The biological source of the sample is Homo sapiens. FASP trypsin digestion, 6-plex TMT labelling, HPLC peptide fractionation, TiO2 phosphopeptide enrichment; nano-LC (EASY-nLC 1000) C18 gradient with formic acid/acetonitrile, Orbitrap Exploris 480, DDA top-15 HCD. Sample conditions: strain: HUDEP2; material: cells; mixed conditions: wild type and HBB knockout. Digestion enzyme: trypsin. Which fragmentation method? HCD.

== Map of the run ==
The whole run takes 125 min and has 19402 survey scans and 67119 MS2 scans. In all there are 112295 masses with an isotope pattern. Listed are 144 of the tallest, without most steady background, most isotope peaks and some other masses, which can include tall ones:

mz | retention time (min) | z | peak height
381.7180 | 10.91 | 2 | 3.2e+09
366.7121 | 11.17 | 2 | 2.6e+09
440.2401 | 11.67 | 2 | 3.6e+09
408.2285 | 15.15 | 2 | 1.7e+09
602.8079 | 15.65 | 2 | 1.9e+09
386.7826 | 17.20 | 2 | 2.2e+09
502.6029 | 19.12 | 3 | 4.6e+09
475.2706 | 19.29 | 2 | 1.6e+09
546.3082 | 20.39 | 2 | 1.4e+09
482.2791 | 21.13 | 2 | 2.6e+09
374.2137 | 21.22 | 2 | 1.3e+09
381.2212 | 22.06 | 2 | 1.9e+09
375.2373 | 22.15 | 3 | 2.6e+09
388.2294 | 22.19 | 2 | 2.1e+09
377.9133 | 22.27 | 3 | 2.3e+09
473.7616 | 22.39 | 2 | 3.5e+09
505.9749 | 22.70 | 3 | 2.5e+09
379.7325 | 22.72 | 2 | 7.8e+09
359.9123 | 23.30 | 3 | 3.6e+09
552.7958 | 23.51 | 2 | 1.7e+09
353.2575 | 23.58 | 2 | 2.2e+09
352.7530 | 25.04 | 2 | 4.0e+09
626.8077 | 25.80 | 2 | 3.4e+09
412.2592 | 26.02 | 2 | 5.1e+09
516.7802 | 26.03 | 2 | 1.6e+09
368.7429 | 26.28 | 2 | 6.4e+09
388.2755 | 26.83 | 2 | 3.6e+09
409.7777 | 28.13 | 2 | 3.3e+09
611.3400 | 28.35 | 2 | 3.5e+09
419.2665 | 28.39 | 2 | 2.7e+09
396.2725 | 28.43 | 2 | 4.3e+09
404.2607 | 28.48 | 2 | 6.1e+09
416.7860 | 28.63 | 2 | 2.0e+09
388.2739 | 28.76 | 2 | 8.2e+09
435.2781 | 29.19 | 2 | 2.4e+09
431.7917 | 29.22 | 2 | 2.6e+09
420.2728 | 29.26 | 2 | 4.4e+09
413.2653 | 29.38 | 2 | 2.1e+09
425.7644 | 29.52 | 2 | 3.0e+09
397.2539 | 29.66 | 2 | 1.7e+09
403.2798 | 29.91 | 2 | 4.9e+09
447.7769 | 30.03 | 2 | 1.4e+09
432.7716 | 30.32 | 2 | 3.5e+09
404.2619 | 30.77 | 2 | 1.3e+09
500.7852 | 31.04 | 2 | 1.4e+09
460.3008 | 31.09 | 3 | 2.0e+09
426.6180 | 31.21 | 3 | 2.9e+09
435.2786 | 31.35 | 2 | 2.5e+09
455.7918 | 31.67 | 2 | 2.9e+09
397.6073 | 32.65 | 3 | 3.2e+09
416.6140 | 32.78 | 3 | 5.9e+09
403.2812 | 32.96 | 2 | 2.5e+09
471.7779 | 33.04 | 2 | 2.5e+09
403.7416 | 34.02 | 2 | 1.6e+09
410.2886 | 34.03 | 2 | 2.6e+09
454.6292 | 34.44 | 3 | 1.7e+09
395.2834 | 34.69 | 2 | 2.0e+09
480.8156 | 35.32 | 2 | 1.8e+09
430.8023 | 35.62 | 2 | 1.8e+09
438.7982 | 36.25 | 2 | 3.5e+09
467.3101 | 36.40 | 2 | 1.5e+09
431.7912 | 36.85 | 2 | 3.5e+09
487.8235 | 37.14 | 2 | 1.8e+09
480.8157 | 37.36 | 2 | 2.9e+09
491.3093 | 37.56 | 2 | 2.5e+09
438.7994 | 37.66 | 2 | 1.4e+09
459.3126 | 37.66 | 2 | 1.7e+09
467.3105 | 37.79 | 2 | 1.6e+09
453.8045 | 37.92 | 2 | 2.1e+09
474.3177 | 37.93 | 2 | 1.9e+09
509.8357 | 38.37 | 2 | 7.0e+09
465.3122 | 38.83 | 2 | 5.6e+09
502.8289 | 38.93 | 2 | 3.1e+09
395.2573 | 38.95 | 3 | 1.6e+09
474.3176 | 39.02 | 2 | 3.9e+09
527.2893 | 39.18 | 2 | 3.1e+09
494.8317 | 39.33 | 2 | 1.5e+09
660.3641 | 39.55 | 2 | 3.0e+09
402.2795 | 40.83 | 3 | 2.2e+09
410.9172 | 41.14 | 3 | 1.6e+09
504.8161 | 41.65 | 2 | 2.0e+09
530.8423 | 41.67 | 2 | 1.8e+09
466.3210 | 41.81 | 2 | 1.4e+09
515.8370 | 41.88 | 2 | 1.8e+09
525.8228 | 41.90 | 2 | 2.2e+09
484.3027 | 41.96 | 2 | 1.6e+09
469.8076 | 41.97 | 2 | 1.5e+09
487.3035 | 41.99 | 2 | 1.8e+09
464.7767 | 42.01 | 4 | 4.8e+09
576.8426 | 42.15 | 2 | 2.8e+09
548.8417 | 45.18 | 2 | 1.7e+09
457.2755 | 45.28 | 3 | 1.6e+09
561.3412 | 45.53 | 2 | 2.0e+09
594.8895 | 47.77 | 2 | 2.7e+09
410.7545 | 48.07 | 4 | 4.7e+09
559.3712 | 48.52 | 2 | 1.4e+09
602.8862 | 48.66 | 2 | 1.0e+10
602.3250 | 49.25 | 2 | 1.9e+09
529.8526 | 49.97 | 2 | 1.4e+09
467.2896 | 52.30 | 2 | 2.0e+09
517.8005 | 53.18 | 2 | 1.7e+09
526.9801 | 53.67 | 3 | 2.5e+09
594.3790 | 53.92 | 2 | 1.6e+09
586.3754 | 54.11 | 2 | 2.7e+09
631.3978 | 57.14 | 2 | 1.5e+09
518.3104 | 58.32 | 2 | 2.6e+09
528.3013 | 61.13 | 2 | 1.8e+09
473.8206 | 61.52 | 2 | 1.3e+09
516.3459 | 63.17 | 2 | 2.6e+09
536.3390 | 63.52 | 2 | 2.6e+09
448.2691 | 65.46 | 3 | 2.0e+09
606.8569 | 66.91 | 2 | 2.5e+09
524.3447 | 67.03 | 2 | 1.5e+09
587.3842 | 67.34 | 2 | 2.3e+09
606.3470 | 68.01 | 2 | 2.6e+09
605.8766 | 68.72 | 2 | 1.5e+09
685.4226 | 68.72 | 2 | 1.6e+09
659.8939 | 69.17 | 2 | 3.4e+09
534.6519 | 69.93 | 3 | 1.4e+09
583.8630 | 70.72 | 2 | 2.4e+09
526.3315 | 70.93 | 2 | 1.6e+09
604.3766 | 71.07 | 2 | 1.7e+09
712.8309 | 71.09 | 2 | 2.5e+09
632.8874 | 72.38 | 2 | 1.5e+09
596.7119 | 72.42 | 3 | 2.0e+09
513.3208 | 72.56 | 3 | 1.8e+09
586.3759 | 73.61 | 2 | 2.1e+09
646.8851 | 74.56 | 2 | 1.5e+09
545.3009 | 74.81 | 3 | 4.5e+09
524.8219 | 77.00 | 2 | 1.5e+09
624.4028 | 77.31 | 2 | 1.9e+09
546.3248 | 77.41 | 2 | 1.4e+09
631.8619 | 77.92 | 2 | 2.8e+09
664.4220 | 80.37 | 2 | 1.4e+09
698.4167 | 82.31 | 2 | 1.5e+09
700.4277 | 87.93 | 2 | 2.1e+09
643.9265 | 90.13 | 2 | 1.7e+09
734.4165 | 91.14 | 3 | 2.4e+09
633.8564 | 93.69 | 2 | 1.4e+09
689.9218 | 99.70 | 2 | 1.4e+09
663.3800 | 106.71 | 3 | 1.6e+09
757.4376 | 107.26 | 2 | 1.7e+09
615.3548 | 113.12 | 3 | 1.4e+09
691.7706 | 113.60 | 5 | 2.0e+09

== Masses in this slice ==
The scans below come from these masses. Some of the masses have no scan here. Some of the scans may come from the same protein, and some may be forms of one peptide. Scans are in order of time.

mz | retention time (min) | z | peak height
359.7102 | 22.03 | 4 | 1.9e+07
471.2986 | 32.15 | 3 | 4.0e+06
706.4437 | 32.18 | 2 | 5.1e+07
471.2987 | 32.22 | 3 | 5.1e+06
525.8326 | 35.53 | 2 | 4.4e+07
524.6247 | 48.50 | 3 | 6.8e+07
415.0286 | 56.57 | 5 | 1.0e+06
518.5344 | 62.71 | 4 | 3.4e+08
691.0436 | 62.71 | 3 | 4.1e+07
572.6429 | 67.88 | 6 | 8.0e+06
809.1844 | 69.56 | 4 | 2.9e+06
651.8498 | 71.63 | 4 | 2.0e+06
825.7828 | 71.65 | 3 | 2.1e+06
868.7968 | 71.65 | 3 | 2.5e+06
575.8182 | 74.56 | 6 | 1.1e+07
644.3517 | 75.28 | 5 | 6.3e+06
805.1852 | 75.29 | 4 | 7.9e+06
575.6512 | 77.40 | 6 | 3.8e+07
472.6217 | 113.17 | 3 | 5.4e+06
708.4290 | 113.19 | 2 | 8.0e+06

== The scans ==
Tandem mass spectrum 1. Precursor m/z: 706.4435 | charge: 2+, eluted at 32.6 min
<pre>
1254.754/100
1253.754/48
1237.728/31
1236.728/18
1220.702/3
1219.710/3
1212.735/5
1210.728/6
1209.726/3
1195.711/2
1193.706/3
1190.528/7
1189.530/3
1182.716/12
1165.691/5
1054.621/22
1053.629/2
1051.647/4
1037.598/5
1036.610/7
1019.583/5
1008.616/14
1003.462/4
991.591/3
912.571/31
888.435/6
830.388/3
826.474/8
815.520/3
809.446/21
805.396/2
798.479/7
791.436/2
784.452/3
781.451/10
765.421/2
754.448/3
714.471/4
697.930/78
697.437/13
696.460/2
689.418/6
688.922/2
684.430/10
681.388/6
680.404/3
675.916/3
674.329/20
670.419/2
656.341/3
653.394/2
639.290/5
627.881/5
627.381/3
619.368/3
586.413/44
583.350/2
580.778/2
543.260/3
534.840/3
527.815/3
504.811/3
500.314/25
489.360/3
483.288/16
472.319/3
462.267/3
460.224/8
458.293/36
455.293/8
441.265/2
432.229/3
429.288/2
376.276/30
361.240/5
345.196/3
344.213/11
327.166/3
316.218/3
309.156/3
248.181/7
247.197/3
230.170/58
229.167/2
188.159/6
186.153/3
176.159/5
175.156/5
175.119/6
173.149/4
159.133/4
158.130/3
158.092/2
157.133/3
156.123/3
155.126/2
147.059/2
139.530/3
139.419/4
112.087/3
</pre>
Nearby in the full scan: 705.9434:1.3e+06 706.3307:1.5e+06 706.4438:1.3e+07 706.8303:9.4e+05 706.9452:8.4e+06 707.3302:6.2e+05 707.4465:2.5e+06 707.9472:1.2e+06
Potential peptides:
1) (tmt)-NRPTQPLK(tmt) (0.99)
What each peak is: precursor-NH3++ = 697.93, tag ion = 230.17, y3+ = 586.41, y6+ = 912.57, y1+ = 376.28, b2+ = 500.31, b5-NH3+ = 809.45, b2-NH3+ = 483.29, a7+ = 1008.62, precursor-H2O++ = 697.44, b1+ = 344.21, b5+ = 826.47, a5+ = 798.48, b7+ = 1036.61, b4-NH3+ = 681.39, b7-NH3+ = 1019.58, y4+ = 714.47, y7-NH3+ = 1051.65, Imm-R-NH3 = 112.09, a1+ = 316.22, y7++ = 534.84, y5+ = 815.52, y2+ = 489.36, a2+ = 472.32, b4-H2O+ = 680.40, int(PTQ-H2O) = 309.16, int(PTQ) = 327.17, b6++ = 462.27, y4-H2O+ = 696.46

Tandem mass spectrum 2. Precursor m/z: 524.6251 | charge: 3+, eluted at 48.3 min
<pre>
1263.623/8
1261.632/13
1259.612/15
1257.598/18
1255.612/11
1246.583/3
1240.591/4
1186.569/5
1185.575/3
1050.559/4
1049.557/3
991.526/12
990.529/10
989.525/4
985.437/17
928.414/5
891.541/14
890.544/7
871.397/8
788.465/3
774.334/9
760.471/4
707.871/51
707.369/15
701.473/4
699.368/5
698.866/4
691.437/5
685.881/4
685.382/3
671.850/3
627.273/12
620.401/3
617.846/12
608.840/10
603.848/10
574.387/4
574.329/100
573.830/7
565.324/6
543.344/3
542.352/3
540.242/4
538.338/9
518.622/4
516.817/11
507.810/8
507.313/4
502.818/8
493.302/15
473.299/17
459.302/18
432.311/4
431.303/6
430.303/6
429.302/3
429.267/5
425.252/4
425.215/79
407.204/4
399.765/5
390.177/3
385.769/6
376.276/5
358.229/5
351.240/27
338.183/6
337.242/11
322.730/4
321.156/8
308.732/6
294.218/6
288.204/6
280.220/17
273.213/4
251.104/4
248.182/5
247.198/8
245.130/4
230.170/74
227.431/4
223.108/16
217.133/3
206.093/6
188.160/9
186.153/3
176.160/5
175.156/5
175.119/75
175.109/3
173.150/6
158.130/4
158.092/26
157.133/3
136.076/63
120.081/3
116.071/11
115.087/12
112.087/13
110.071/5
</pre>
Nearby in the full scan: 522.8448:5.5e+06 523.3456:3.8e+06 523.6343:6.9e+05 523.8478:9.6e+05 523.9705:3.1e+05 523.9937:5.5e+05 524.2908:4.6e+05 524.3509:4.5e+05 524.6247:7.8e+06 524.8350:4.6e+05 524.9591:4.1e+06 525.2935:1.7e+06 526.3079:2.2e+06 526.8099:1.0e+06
Potential peptides:
1) (tmt)-K(tmt)GGPFSDSYR (0.99)
What each peak is: b7++ = 574.33, y3+ = 425.22, y1+ = 175.12, tag ion = 230.17, Imm-Y = 136.08, b3++ = 351.24, y1-NH3+ = 158.09, b5++ = 473.30, y9+ = 985.44, int(SY-CO) = 223.11, Imm-R-NH3 = 112.09, b8++ = 617.85, y5+ = 627.27, b6++ = 516.82, b8-H2O++ = 608.84, y7+ = 871.40, y2-NH3+ = 321.16, b6-H2O++ = 507.81, b1++ = 294.22, b7-H2O++ = 565.32, y2+ = 338.18, b4++ = 399.77, y8+ = 928.41, b3+ = 701.47, precursor-H2O+++ = 518.62, b2++ = 322.73, int(SY) = 251.10, y4+ = 540.24, y3-H2O+ = 407.20, int(PF) = 245.13, Imm-F = 120.08, int(PF-CO) = 217.13

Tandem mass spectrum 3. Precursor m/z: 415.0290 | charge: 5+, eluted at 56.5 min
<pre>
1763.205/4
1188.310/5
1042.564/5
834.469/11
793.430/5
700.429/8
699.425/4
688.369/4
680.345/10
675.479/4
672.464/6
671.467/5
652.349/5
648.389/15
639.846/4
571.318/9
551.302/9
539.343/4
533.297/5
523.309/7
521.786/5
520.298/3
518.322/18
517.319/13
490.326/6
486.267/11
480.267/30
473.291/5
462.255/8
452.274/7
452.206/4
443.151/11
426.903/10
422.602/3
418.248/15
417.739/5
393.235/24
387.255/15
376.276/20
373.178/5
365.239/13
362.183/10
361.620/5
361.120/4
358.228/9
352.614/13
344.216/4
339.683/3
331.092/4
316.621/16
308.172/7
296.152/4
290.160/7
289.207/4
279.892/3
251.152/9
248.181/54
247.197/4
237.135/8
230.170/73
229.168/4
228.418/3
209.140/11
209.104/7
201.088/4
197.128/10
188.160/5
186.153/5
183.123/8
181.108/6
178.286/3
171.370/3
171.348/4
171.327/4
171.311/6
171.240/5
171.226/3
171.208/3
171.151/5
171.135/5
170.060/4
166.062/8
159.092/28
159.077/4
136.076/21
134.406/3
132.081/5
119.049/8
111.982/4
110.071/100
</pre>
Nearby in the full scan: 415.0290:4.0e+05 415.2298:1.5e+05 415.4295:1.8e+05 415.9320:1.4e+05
Potential peptides:
1) (tmt)-YSAELHVAHWNSAK(tmt) (0.99)
What each peak is: Imm-H = 110.07, tag ion = 230.17, b2+ = 480.27, Imm-W = 159.09, b1+ = 393.24, Imm-Y = 136.08, y1+ = 376.28, y4+ = 648.39, y3-NH3+ = 517.32, a1+ = 365.24, y6++ = 486.27, int(HV-CO) = 209.14, y5+ = 834.47, y9+++ = 426.90, b4+ = 680.35, y8++ = 571.32, b3+ = 551.30, int(LH) = 251.15, b2-H2O+ = 462.26, int(HV) = 237.14, a3+ = 523.31, int(AH) = 209.10, int(HVA) = 308.17, a2+ = 452.27, int(AH-CO) = 181.11, b5+ = 793.43, y5++ = 417.74, b3-H2O+ = 533.30, a4+ = 652.35, y7++ = 521.79, y7+ = 1042.56, y9++ = 639.85, int(SA) = 159.08, int(AE) = 201.09

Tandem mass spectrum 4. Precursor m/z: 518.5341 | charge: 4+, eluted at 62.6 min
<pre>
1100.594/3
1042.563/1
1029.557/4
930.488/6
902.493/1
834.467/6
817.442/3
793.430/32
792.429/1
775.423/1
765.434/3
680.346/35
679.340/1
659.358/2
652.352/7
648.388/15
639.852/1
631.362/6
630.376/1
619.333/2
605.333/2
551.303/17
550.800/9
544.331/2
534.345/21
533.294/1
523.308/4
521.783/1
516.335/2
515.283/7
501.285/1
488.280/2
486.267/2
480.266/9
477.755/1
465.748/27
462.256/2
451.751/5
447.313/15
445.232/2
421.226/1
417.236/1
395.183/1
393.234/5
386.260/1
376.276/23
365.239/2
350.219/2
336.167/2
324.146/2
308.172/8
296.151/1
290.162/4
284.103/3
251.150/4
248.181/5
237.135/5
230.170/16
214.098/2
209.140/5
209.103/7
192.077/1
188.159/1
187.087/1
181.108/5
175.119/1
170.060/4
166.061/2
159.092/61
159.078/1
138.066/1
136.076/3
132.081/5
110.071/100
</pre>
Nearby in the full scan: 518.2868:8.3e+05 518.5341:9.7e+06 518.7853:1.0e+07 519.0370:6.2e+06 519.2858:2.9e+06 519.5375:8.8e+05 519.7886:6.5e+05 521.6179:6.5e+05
The same neutral mass as scan 3, in a different charge state, but 6 min later. The peaks in common include that scan's b5+, y1+, y4+, y5+, y6++, y7+, y7++ and y9++.
Potential peptides:
1) (tmt)-YSAELHVAHWNSAK(tmt) (0.99)
What each peak is: Imm-H = 110.07, Imm-W = 159.09, b4+ = 680.35, b5+ = 793.43, b6++ = 465.75, y1+ = 376.28, y3+ = 534.35, b3+ = 551.30, tag ion = 230.17, y4+ = 648.39, y2+ = 447.31, b2+ = 480.27, b8++ = 550.80, int(HVA) = 308.17, int(AH) = 209.10, b7++ = 515.28, a4+ = 652.35, b6+ = 930.49, y5+ = 834.47, y4-NH3+ = 631.36, int(AH-CO) = 181.11, b1+ = 393.23, int(HV-CO) = 209.14, int(HV) = 237.14, int(LH) = 251.15, b7+ = 1029.56, a3+ = 523.31, a5+ = 765.43, b8+ = 1100.59, y5-NH3+ = 817.44, Imm-Y = 136.08, y3-H2O+ = 516.34, b9++ = 619.33, y6++ = 486.27, int(HW) = 324.15, int(HVAH) = 445.23, int(LHV) = 350.22, a1+ = 365.24, b2-H2O+ = 462.26, int(AHW) = 395.18, y7+ = 1042.56, int(HW-CO) = 296.15, b5-H2O+ = 775.42, a6+ = 902.49, b3-H2O+ = 533.29, y6-NH3++ = 477.76, y4-H2O+ = 630.38, y7++ = 521.78, y9++ = 639.85, int(SA) = 159.08

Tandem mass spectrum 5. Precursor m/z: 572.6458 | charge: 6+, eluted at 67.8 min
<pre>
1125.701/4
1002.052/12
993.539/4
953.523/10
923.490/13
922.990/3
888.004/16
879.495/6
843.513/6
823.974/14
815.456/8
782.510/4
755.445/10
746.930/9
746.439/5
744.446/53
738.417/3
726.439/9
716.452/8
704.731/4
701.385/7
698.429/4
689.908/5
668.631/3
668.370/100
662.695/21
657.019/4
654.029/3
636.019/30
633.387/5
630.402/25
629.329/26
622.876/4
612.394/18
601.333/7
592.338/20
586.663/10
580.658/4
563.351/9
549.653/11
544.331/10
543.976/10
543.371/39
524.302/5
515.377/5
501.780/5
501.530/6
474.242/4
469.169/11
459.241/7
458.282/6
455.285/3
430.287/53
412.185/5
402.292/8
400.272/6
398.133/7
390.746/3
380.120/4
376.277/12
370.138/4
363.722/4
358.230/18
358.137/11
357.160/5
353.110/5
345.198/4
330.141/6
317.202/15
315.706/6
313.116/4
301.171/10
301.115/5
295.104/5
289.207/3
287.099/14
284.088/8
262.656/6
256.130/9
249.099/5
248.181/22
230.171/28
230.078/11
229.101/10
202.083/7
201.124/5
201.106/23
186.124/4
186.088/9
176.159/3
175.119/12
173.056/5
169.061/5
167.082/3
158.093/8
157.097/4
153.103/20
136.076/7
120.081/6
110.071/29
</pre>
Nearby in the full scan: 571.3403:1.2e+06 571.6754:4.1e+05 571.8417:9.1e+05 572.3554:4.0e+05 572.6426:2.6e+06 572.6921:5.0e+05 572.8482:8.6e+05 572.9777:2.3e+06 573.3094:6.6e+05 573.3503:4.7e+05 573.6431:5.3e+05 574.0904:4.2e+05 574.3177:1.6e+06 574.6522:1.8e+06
Potential peptides:
1) (tmt)-SLLSNVEGDNAVPMQHNNRPTQPLK(tmt)GR (0.99)
What each peak is: y15+++ = 668.37, b2+ = 430.29, b5+ = 744.45, b3+ = 543.37, y14+++ = 636.02, Imm-H = 110.07, tag ion = 230.17, b4+ = 630.40, int(PM-CO) = 201.11, y13+++ = 592.34, b4-H2O+ = 612.39, y13++ = 888.00, b1+ = 317.20, int(GDN) = 287.10, y12++ = 823.97, y15++ = 1002.05, y1+ = 175.12, int(GDNA) = 358.14, int(DN) = 230.08, y12+++ = 549.65, int(PM) = 229.10, y14++ = 953.52, y11++ = 755.45, y8++ = 563.35, int(NA) = 186.09, b5-H2O+ = 726.44, y11-NH3++ = 746.93, a2+ = 402.29, y1-NH3+ = 158.09, y12-NH3++ = 815.46, a5+ = 716.45, int(SN) = 202.08, b6+ = 843.51, y13-NH3++ = 879.50, y5++ = 400.27, y10-NH3++ = 689.91, int(PMQ) = 357.16, a3+ = 515.38, int(LS) = 201.12, int(DNA) = 301.12, int(GD) = 173.06, y11-H2O++ = 746.44, y5-NH3+ = 782.51, y8+ = 1125.70, y10++ = 698.43, y15-NH3++ = 993.54, a1+ = 289.21

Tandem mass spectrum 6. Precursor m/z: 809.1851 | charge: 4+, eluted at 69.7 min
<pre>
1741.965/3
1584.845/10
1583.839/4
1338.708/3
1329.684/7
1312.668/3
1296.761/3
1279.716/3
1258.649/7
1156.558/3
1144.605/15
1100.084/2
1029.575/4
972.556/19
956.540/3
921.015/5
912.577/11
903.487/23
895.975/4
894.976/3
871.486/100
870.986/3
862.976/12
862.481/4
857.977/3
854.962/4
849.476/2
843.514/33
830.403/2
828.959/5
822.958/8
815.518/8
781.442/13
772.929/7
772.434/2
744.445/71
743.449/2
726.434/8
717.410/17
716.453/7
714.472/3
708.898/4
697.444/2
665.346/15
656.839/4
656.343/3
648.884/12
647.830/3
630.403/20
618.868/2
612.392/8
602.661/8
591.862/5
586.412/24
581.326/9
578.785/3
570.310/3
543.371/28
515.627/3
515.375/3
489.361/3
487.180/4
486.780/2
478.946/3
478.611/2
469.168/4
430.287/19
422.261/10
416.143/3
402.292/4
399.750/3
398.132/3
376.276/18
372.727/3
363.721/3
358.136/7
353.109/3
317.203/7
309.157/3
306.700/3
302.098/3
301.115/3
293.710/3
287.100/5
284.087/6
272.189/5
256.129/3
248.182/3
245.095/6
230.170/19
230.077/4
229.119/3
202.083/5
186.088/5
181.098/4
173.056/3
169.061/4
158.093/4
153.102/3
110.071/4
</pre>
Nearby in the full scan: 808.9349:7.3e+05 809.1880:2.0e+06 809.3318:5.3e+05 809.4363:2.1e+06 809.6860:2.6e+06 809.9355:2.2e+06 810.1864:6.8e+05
Compared with scan 5, the neutral mass is about 197.12 Da lighter. The peaks in common include scan 5's b1+, b2+, b3+, b4+, b5+ and b6+. Shifted by that mass, divided by the ion's charge: scan 5's y14++ to 854.96 (y12++ here), y14+++ to 570.31 (y12+++ here), y15++ to 903.49 (y13++ here), y15+++ to 602.66 (y13+++ here).
Potential peptides:
1) (tmt)-SLLSNVEGDNAVPM(ox)QHNNRPTQPLK(tmt) (0.99)
What each peak is: y13-CH4SO++ = 871.49, b5+ = 744.45, b6+ = 843.51, b3+ = 543.37, y3+ = 586.41, y13++ = 903.49, b4+ = 630.40, b2+ = 430.29, b7+ = 972.56, tag ion = 230.17, y1+ = 376.28, y10++ = 717.41, b9+ = 1144.61, y11++ = 781.44, y9++ = 648.88, y6+ = 912.58, b4-H2O+ = 612.39, b5-H2O+ = 726.43, y13+++ = 602.66, y12-CH4SO++ = 822.96, y5+ = 815.52, b1+ = 317.20, b10+ = 1258.65, y11-NH3++ = 772.93, b11+ = 1329.68, a5+ = 716.45, int(GDNA) = 358.14, int(PM(ox)) = 245.10, int(EGD-H2O) = 284.09, y8++ = 591.86, int(GDN) = 287.10, int(NA) = 186.09, int(SN) = 202.08, int(DN) = 230.08, a2+ = 402.29, int(NA-CO) = 158.09, Imm-H = 110.07, y12++ = 854.96, y10-NH3++ = 708.90, b8+ = 1029.58, y2+ = 489.36, y12+++ = 570.31, y10+++ iso1 = 478.95, y9+ = 1296.76, y13-CH4SO+ = 1741.97, y5-NH3++ = 399.75, int(EGD) = 302.10, int(EGDN) = 416.14, int(VE) = 229.12, a3+ = 515.38, int(GD) = 173.06, y13-NH3++ = 894.98, y4+ = 714.47, int(DNA) = 301.12, y3++ = 293.71, b11-NH3+ = 1312.67, y11-H2O++ = 772.43, y10+++ = 478.61, y4-NH3+ = 697.44

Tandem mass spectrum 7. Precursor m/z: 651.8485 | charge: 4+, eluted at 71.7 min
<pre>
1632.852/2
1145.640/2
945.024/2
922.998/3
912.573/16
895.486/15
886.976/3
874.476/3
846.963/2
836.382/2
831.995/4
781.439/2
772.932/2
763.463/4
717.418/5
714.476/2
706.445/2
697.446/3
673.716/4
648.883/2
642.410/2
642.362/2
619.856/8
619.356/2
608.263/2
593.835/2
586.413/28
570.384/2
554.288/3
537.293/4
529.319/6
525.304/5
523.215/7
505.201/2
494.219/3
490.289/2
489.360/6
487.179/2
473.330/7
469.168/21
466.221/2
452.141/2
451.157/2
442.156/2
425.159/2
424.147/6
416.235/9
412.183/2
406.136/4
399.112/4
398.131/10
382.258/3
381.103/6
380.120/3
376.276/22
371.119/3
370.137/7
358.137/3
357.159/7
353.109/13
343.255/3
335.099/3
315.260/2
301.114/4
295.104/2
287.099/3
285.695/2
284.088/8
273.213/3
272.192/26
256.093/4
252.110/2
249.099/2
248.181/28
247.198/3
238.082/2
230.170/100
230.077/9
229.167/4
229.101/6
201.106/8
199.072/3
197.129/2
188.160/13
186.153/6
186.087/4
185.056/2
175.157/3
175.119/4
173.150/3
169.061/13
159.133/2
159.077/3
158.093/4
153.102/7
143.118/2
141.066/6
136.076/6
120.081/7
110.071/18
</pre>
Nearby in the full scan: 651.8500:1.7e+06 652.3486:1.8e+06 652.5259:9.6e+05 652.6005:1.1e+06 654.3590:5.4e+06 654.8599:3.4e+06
Relative to scan 1, this peptide measures about 1192.49 Da heavier. The peaks in common include scan 1's y1+, y2+, y3+, y4+ and y6+.
Potential peptides:
1) (tmt)-EGDNAVPMQHNNRPTQPLK(tmt) (0.99)
What each peak is: tag ion = 230.17, y3+ = 586.41, y1+ = 376.28, Imm-H = 110.07, y6+ = 912.57, y13++ = 895.49, b2+ = 416.24, int(PMQ) = 357.16, y2+ = 489.36, y10++ = 717.42, int(DNA) = 301.11, y4-NH3+ = 697.45, y13-NH3++ = 886.98, int(GDN) = 287.10, int(PMQH) = 494.22, int(GDNA) = 358.14, y9++ = 648.88, y11-NH3++ = 772.93, y11++ = 781.44, y12++ = 846.96, y4+ = 714.48, y14++ = 945.02, int(PMQHN) = 608.26

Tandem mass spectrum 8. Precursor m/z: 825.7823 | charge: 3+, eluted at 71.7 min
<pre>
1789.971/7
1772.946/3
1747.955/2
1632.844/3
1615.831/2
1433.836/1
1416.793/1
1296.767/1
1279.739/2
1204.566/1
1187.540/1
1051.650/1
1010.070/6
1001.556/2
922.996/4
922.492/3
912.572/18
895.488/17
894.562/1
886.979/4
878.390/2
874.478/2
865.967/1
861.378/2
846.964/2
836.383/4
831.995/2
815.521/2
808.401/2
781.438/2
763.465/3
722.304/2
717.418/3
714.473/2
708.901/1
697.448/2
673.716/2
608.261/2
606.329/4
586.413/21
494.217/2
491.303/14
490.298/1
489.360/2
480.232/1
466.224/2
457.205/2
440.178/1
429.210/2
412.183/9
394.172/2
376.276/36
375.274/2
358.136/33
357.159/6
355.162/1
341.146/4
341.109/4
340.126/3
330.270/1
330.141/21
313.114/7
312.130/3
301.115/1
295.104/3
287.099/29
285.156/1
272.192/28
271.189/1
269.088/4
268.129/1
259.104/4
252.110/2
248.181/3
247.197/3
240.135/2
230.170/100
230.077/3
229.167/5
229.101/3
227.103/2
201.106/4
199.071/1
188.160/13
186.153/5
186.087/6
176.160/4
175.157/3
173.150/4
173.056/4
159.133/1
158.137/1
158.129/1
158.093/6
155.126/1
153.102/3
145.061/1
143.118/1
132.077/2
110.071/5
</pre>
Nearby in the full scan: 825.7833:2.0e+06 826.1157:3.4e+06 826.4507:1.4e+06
Relative to scan 7, this peptide measures about 129.04 Da lighter. The two peak together, so the shorter may have broken off the longer in the ion source. Shared peaks include that scan's y2+, y3+, y4+, y6+, y10++, y11++, y12++ and y13++.
Potential peptides:
1) (tmt)-GDNAVPMQHNNRPTQPLK(tmt) (0.99)
What each peak is: tag ion = 230.17, y1+ = 376.28, y3+ = 586.41, y6+ = 912.57, y13++ = 895.49, y13+ = 1789.97, int(PMQ) = 357.16, Imm-H = 110.07, y13-NH3++ = 886.98, y13-NH3+ = 1772.95, y10++ = 717.42, int(PMQHN) = 608.26, int(PMQH) = 494.22, y9-NH3+ = 1279.74, y11++ = 781.44, y4-NH3+ = 697.45, y4+ = 714.47, int(PMQHNN) = 722.30, y2+ = 489.36, y5+ = 815.52, y12++ = 846.96, int(DNA) = 301.12, int(NAV) = 285.16, y9+ = 1296.77, y10-NH3++ = 708.90, y6-H2O+ = 894.56, y10-NH3+ = 1416.79, y7-NH3+ = 1051.65

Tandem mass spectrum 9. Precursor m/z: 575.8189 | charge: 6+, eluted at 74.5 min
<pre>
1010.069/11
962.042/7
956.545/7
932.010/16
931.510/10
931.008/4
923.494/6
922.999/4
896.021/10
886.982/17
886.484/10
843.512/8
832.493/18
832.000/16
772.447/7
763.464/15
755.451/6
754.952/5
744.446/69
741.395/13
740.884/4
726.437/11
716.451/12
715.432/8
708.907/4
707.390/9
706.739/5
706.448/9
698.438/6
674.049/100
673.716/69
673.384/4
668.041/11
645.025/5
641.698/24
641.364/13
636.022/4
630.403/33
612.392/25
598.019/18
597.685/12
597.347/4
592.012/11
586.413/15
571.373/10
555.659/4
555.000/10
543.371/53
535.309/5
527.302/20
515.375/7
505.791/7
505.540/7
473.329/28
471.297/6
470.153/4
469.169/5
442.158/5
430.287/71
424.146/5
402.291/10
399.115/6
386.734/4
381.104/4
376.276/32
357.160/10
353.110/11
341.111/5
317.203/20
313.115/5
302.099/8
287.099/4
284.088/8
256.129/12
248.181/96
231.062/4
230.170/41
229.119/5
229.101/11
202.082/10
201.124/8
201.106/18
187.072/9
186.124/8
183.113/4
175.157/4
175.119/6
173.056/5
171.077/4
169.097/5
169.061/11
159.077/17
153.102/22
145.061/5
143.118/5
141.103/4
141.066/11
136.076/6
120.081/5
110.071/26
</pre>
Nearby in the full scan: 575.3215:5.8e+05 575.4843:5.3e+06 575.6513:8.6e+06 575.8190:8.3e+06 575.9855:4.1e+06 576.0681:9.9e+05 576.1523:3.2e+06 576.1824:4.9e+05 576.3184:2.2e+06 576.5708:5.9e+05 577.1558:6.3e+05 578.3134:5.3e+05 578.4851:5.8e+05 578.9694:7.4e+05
Potential peptides:
1) (tmt)-SLLSNVEGDNAVPM(ox)QHNNRPTQPLK(tmt)GR with an M+3 precursor (0.70)
2) something unlisted (0.30)
What each peak is: b2+ = 430.29, b5+ = 744.45, b3+ = 543.37, tag ion = 230.17, b4+ = 630.40, Imm-H = 110.07, b4-H2O+ = 612.39, b1+ = 317.20, a5+ = 716.45, b5-H2O+ = 726.44, a2+ = 402.29, int(EGD) = 302.10, int(EGD-H2O) = 284.09, b6+ = 843.51, a3+ = 515.38, y11++ = 755.45, y1+ = 175.12, int(GDN) = 287.10

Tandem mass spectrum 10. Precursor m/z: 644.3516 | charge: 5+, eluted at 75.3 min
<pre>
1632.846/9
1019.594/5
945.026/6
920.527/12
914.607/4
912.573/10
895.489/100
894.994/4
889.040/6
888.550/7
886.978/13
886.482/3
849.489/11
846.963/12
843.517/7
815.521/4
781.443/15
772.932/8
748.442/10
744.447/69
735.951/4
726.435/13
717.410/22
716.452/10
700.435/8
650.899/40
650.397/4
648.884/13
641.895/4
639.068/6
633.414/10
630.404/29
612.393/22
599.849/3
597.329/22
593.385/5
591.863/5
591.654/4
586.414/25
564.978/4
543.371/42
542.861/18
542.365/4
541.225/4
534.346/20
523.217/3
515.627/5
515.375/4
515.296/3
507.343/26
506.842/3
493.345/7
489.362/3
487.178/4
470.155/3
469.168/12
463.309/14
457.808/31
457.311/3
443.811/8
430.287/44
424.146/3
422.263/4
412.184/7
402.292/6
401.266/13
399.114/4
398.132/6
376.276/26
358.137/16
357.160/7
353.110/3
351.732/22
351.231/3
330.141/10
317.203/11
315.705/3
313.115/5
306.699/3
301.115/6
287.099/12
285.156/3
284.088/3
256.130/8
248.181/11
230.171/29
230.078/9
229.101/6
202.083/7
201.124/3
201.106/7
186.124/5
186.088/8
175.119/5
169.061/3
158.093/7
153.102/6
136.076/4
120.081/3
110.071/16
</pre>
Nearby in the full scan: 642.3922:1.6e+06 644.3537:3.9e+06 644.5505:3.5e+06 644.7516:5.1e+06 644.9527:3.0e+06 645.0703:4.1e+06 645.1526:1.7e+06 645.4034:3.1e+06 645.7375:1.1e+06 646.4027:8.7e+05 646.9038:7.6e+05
Against scan 6, this peptide measures about 15.99 Da lighter. The peaks in common include that scan's y2+, y3+, y5+, y6+, y8++, y9++, y10++ and y11++. Moved by the same mass, divided by the ion's charge: that scan's y12++ to 846.96, y12+++ to 564.98, y13++ to 895.49, y13+++ to 597.33.
Potential peptides:
1) (tmt)-SLLSNVEGDNAVPMQHNNRPTQPLK(tmt) (0.99)
What each peak is: y13++ = 895.49, b5+ = 744.45, b2+ = 430.29, b3+ = 543.37, tag ion = 230.17, b4+ = 630.40, y1+ = 376.28, y3+ = 586.41, y10++ = 717.41, y13+++ = 597.33, b4-H2O+ = 612.39, int(GDNA) = 358.14, Imm-H = 110.07, y11++ = 781.44, y13-NH3++ = 886.98, y9++ = 648.88, b5-H2O+ = 726.44, y12++ = 846.96, int(GDN) = 287.10, b1+ = 317.20, y6+ = 912.57, a5+ = 716.45, int(DN) = 230.08, y11-NH3++ = 772.93, int(NA) = 186.09, int(PM-CO) = 201.11, b6+ = 843.52, int(NA-CO) = 158.09, int(SN) = 202.08, int(PMQ) = 357.16, int(DNA) = 301.12, a2+ = 402.29, int(PM) = 229.10, y14++ = 945.03, y8++ = 591.86, a3+ = 515.38, y12+++ = 564.98, y5+ = 815.52, int(LS) = 201.12, int(NAV) = 285.16, y2+ = 489.36, y13-H2O++ = 886.48

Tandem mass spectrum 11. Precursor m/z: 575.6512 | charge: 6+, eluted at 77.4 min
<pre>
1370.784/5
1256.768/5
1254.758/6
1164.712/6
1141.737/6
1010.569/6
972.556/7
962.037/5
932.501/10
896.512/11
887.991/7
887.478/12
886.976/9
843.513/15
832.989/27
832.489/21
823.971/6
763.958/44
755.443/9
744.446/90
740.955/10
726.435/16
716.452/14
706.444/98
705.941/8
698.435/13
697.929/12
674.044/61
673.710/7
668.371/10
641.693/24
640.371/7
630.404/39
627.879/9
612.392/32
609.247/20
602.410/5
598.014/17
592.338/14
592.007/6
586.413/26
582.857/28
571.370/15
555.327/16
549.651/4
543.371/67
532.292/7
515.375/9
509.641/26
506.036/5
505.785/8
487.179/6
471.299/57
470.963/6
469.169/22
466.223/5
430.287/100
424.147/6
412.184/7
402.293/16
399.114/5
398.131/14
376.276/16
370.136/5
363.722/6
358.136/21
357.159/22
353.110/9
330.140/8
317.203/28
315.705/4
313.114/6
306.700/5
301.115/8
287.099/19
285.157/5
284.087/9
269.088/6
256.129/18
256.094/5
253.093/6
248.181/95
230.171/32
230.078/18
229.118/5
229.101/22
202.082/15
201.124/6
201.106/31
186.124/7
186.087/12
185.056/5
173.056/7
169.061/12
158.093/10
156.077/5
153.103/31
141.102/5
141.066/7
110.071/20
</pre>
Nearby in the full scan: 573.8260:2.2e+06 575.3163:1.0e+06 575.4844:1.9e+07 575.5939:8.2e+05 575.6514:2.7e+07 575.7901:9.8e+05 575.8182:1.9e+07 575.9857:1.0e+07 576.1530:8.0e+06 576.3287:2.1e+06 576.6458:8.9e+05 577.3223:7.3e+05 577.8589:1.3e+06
Potential peptides:
1) (tmt)-SLLSNVEGDNAVPM(ox)QHNNRPTQPLK(tmt)GR with an M+2 precursor (0.85)
2) something unlisted (0.15)
What each peak is: b2+ = 430.29, b5+ = 744.45, b3+ = 543.37, b4+ = 630.40, tag ion = 230.17, b4-H2O+ = 612.39, b1+ = 317.20, int(GDNA) = 358.14, Imm-H = 110.07, int(GDN) = 287.10, b5-H2O+ = 726.44, a2+ = 402.29, b6+ = 843.51, y13+++ = 592.34, a5+ = 716.45, y1-NH3+ = 158.09, a3+ = 515.38, y11++ = 755.44, int(DNA) = 301.12, b7+ = 972.56, y12++ = 823.97, a4+ = 602.41, int(NAV) = 285.16, y12+++ = 549.65

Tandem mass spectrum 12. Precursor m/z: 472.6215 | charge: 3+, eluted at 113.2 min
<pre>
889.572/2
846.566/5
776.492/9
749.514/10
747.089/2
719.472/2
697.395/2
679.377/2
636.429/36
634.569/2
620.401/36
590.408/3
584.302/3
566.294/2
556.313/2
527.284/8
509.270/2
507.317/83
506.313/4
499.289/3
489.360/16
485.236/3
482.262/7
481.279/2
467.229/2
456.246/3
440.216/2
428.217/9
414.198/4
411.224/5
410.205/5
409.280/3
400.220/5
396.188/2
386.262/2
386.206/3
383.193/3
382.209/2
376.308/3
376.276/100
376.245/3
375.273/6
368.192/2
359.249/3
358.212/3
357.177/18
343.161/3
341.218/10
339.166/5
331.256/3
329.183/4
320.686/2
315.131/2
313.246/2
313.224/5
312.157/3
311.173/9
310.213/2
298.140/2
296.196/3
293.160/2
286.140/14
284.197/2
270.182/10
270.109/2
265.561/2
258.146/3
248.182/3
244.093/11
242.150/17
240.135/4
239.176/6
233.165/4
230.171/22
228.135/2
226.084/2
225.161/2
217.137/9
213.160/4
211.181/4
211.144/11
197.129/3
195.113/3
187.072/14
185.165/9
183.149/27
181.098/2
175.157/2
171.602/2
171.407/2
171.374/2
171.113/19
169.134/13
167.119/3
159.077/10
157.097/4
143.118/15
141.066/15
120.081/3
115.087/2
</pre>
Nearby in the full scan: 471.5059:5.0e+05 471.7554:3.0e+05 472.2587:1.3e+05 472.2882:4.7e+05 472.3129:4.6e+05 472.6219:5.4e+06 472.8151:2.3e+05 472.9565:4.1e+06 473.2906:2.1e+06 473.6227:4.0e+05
Potential peptides:
1) ADGLAVIGVLMK(tmt) (0.99)
What each peak is: y1+ = 376.28, y2+ = 507.32, y3+ = 620.40, tag ion = 230.17, int(GL) = 171.11, b4+ = 357.18, int(GLA) = 242.15, int(GL-CO) = 143.12, int(DGL) = 286.14, b2+ = 187.07, b3+ = 244.09, int(VIG) = 270.18, int(GLAV) = 341.22, a2+ = 159.08, y5+ = 776.49, b5+ = 428.22, int(VI-CO) = 185.17, b6+ = 527.28, b4-H2O+ = 339.17, a5+ = 400.22, b5-H2O+ = 410.21, int(GV) = 157.10, int(VI) = 213.16, a4+ = 329.18, y1-NH3+ = 359.25, a6+ = 499.29, int(LAV) = 284.20, b8-H2O+ = 679.38, b6-H2O+ = 509.27, b8+ = 697.40, y4+ = 719.47, b3-H2O+ = 226.08, y6+ = 889.57

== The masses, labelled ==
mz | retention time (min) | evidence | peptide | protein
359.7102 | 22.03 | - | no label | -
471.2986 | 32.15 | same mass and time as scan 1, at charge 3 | (tmt)-NRPTQPLK(tmt) | CA1
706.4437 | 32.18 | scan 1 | (tmt)-NRPTQPLK(tmt) | CA1
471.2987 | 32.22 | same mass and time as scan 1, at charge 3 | (tmt)-NRPTQPLK(tmt) | CA1
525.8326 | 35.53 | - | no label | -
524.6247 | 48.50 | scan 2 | (tmt)-K(tmt)GGPFSDSYR | CA1
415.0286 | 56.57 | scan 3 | (tmt)-YSAELHVAHWNSAK(tmt) | CA1
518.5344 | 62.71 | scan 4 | (tmt)-YSAELHVAHWNSAK(tmt) | CA1
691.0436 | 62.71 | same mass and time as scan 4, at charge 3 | (tmt)-YSAELHVAHWNSAK(tmt) | CA1
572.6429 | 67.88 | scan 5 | (tmt)-SLLSNVEGDNAVPMQHNNRPTQPLK(tmt)GR | CA1
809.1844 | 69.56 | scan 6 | (tmt)-SLLSNVEGDNAVPM(ox)QHNNRPTQPLK(tmt) | CA1
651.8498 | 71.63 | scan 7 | (tmt)-EGDNAVPMQHNNRPTQPLK(tmt) | CA1
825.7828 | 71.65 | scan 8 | (tmt)-GDNAVPMQHNNRPTQPLK(tmt) | CA1
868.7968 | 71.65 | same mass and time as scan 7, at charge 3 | (tmt)-EGDNAVPMQHNNRPTQPLK(tmt) | CA1
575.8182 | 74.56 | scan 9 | (tmt)-SLLSNVEGDNAVPM(ox)QHNNRPTQPLK(tmt)GR with an M+3 precursor (uncertain) | CA1, if the peptide is right
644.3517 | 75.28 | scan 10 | (tmt)-SLLSNVEGDNAVPMQHNNRPTQPLK(tmt) | CA1
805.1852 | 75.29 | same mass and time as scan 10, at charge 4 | (tmt)-SLLSNVEGDNAVPMQHNNRPTQPLK(tmt) | CA1
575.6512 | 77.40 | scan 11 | (tmt)-SLLSNVEGDNAVPM(ox)QHNNRPTQPLK(tmt)GR with an M+2 precursor | CA1
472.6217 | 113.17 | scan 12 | ADGLAVIGVLMK(tmt) | CA1
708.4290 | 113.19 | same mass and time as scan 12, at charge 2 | ADGLAVIGVLMK(tmt) | CA1

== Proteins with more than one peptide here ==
- Scans 1, 2, 3, 4, 5, 6, 7, 8, 10, 11 and 12: 8 peptides of Carbonic anhydrase 1 (CA1, P00915). These scans cover residues 81-90, 115-128, 139-150 and 229-255 of its 261 residues. Scan 9 may belong here too.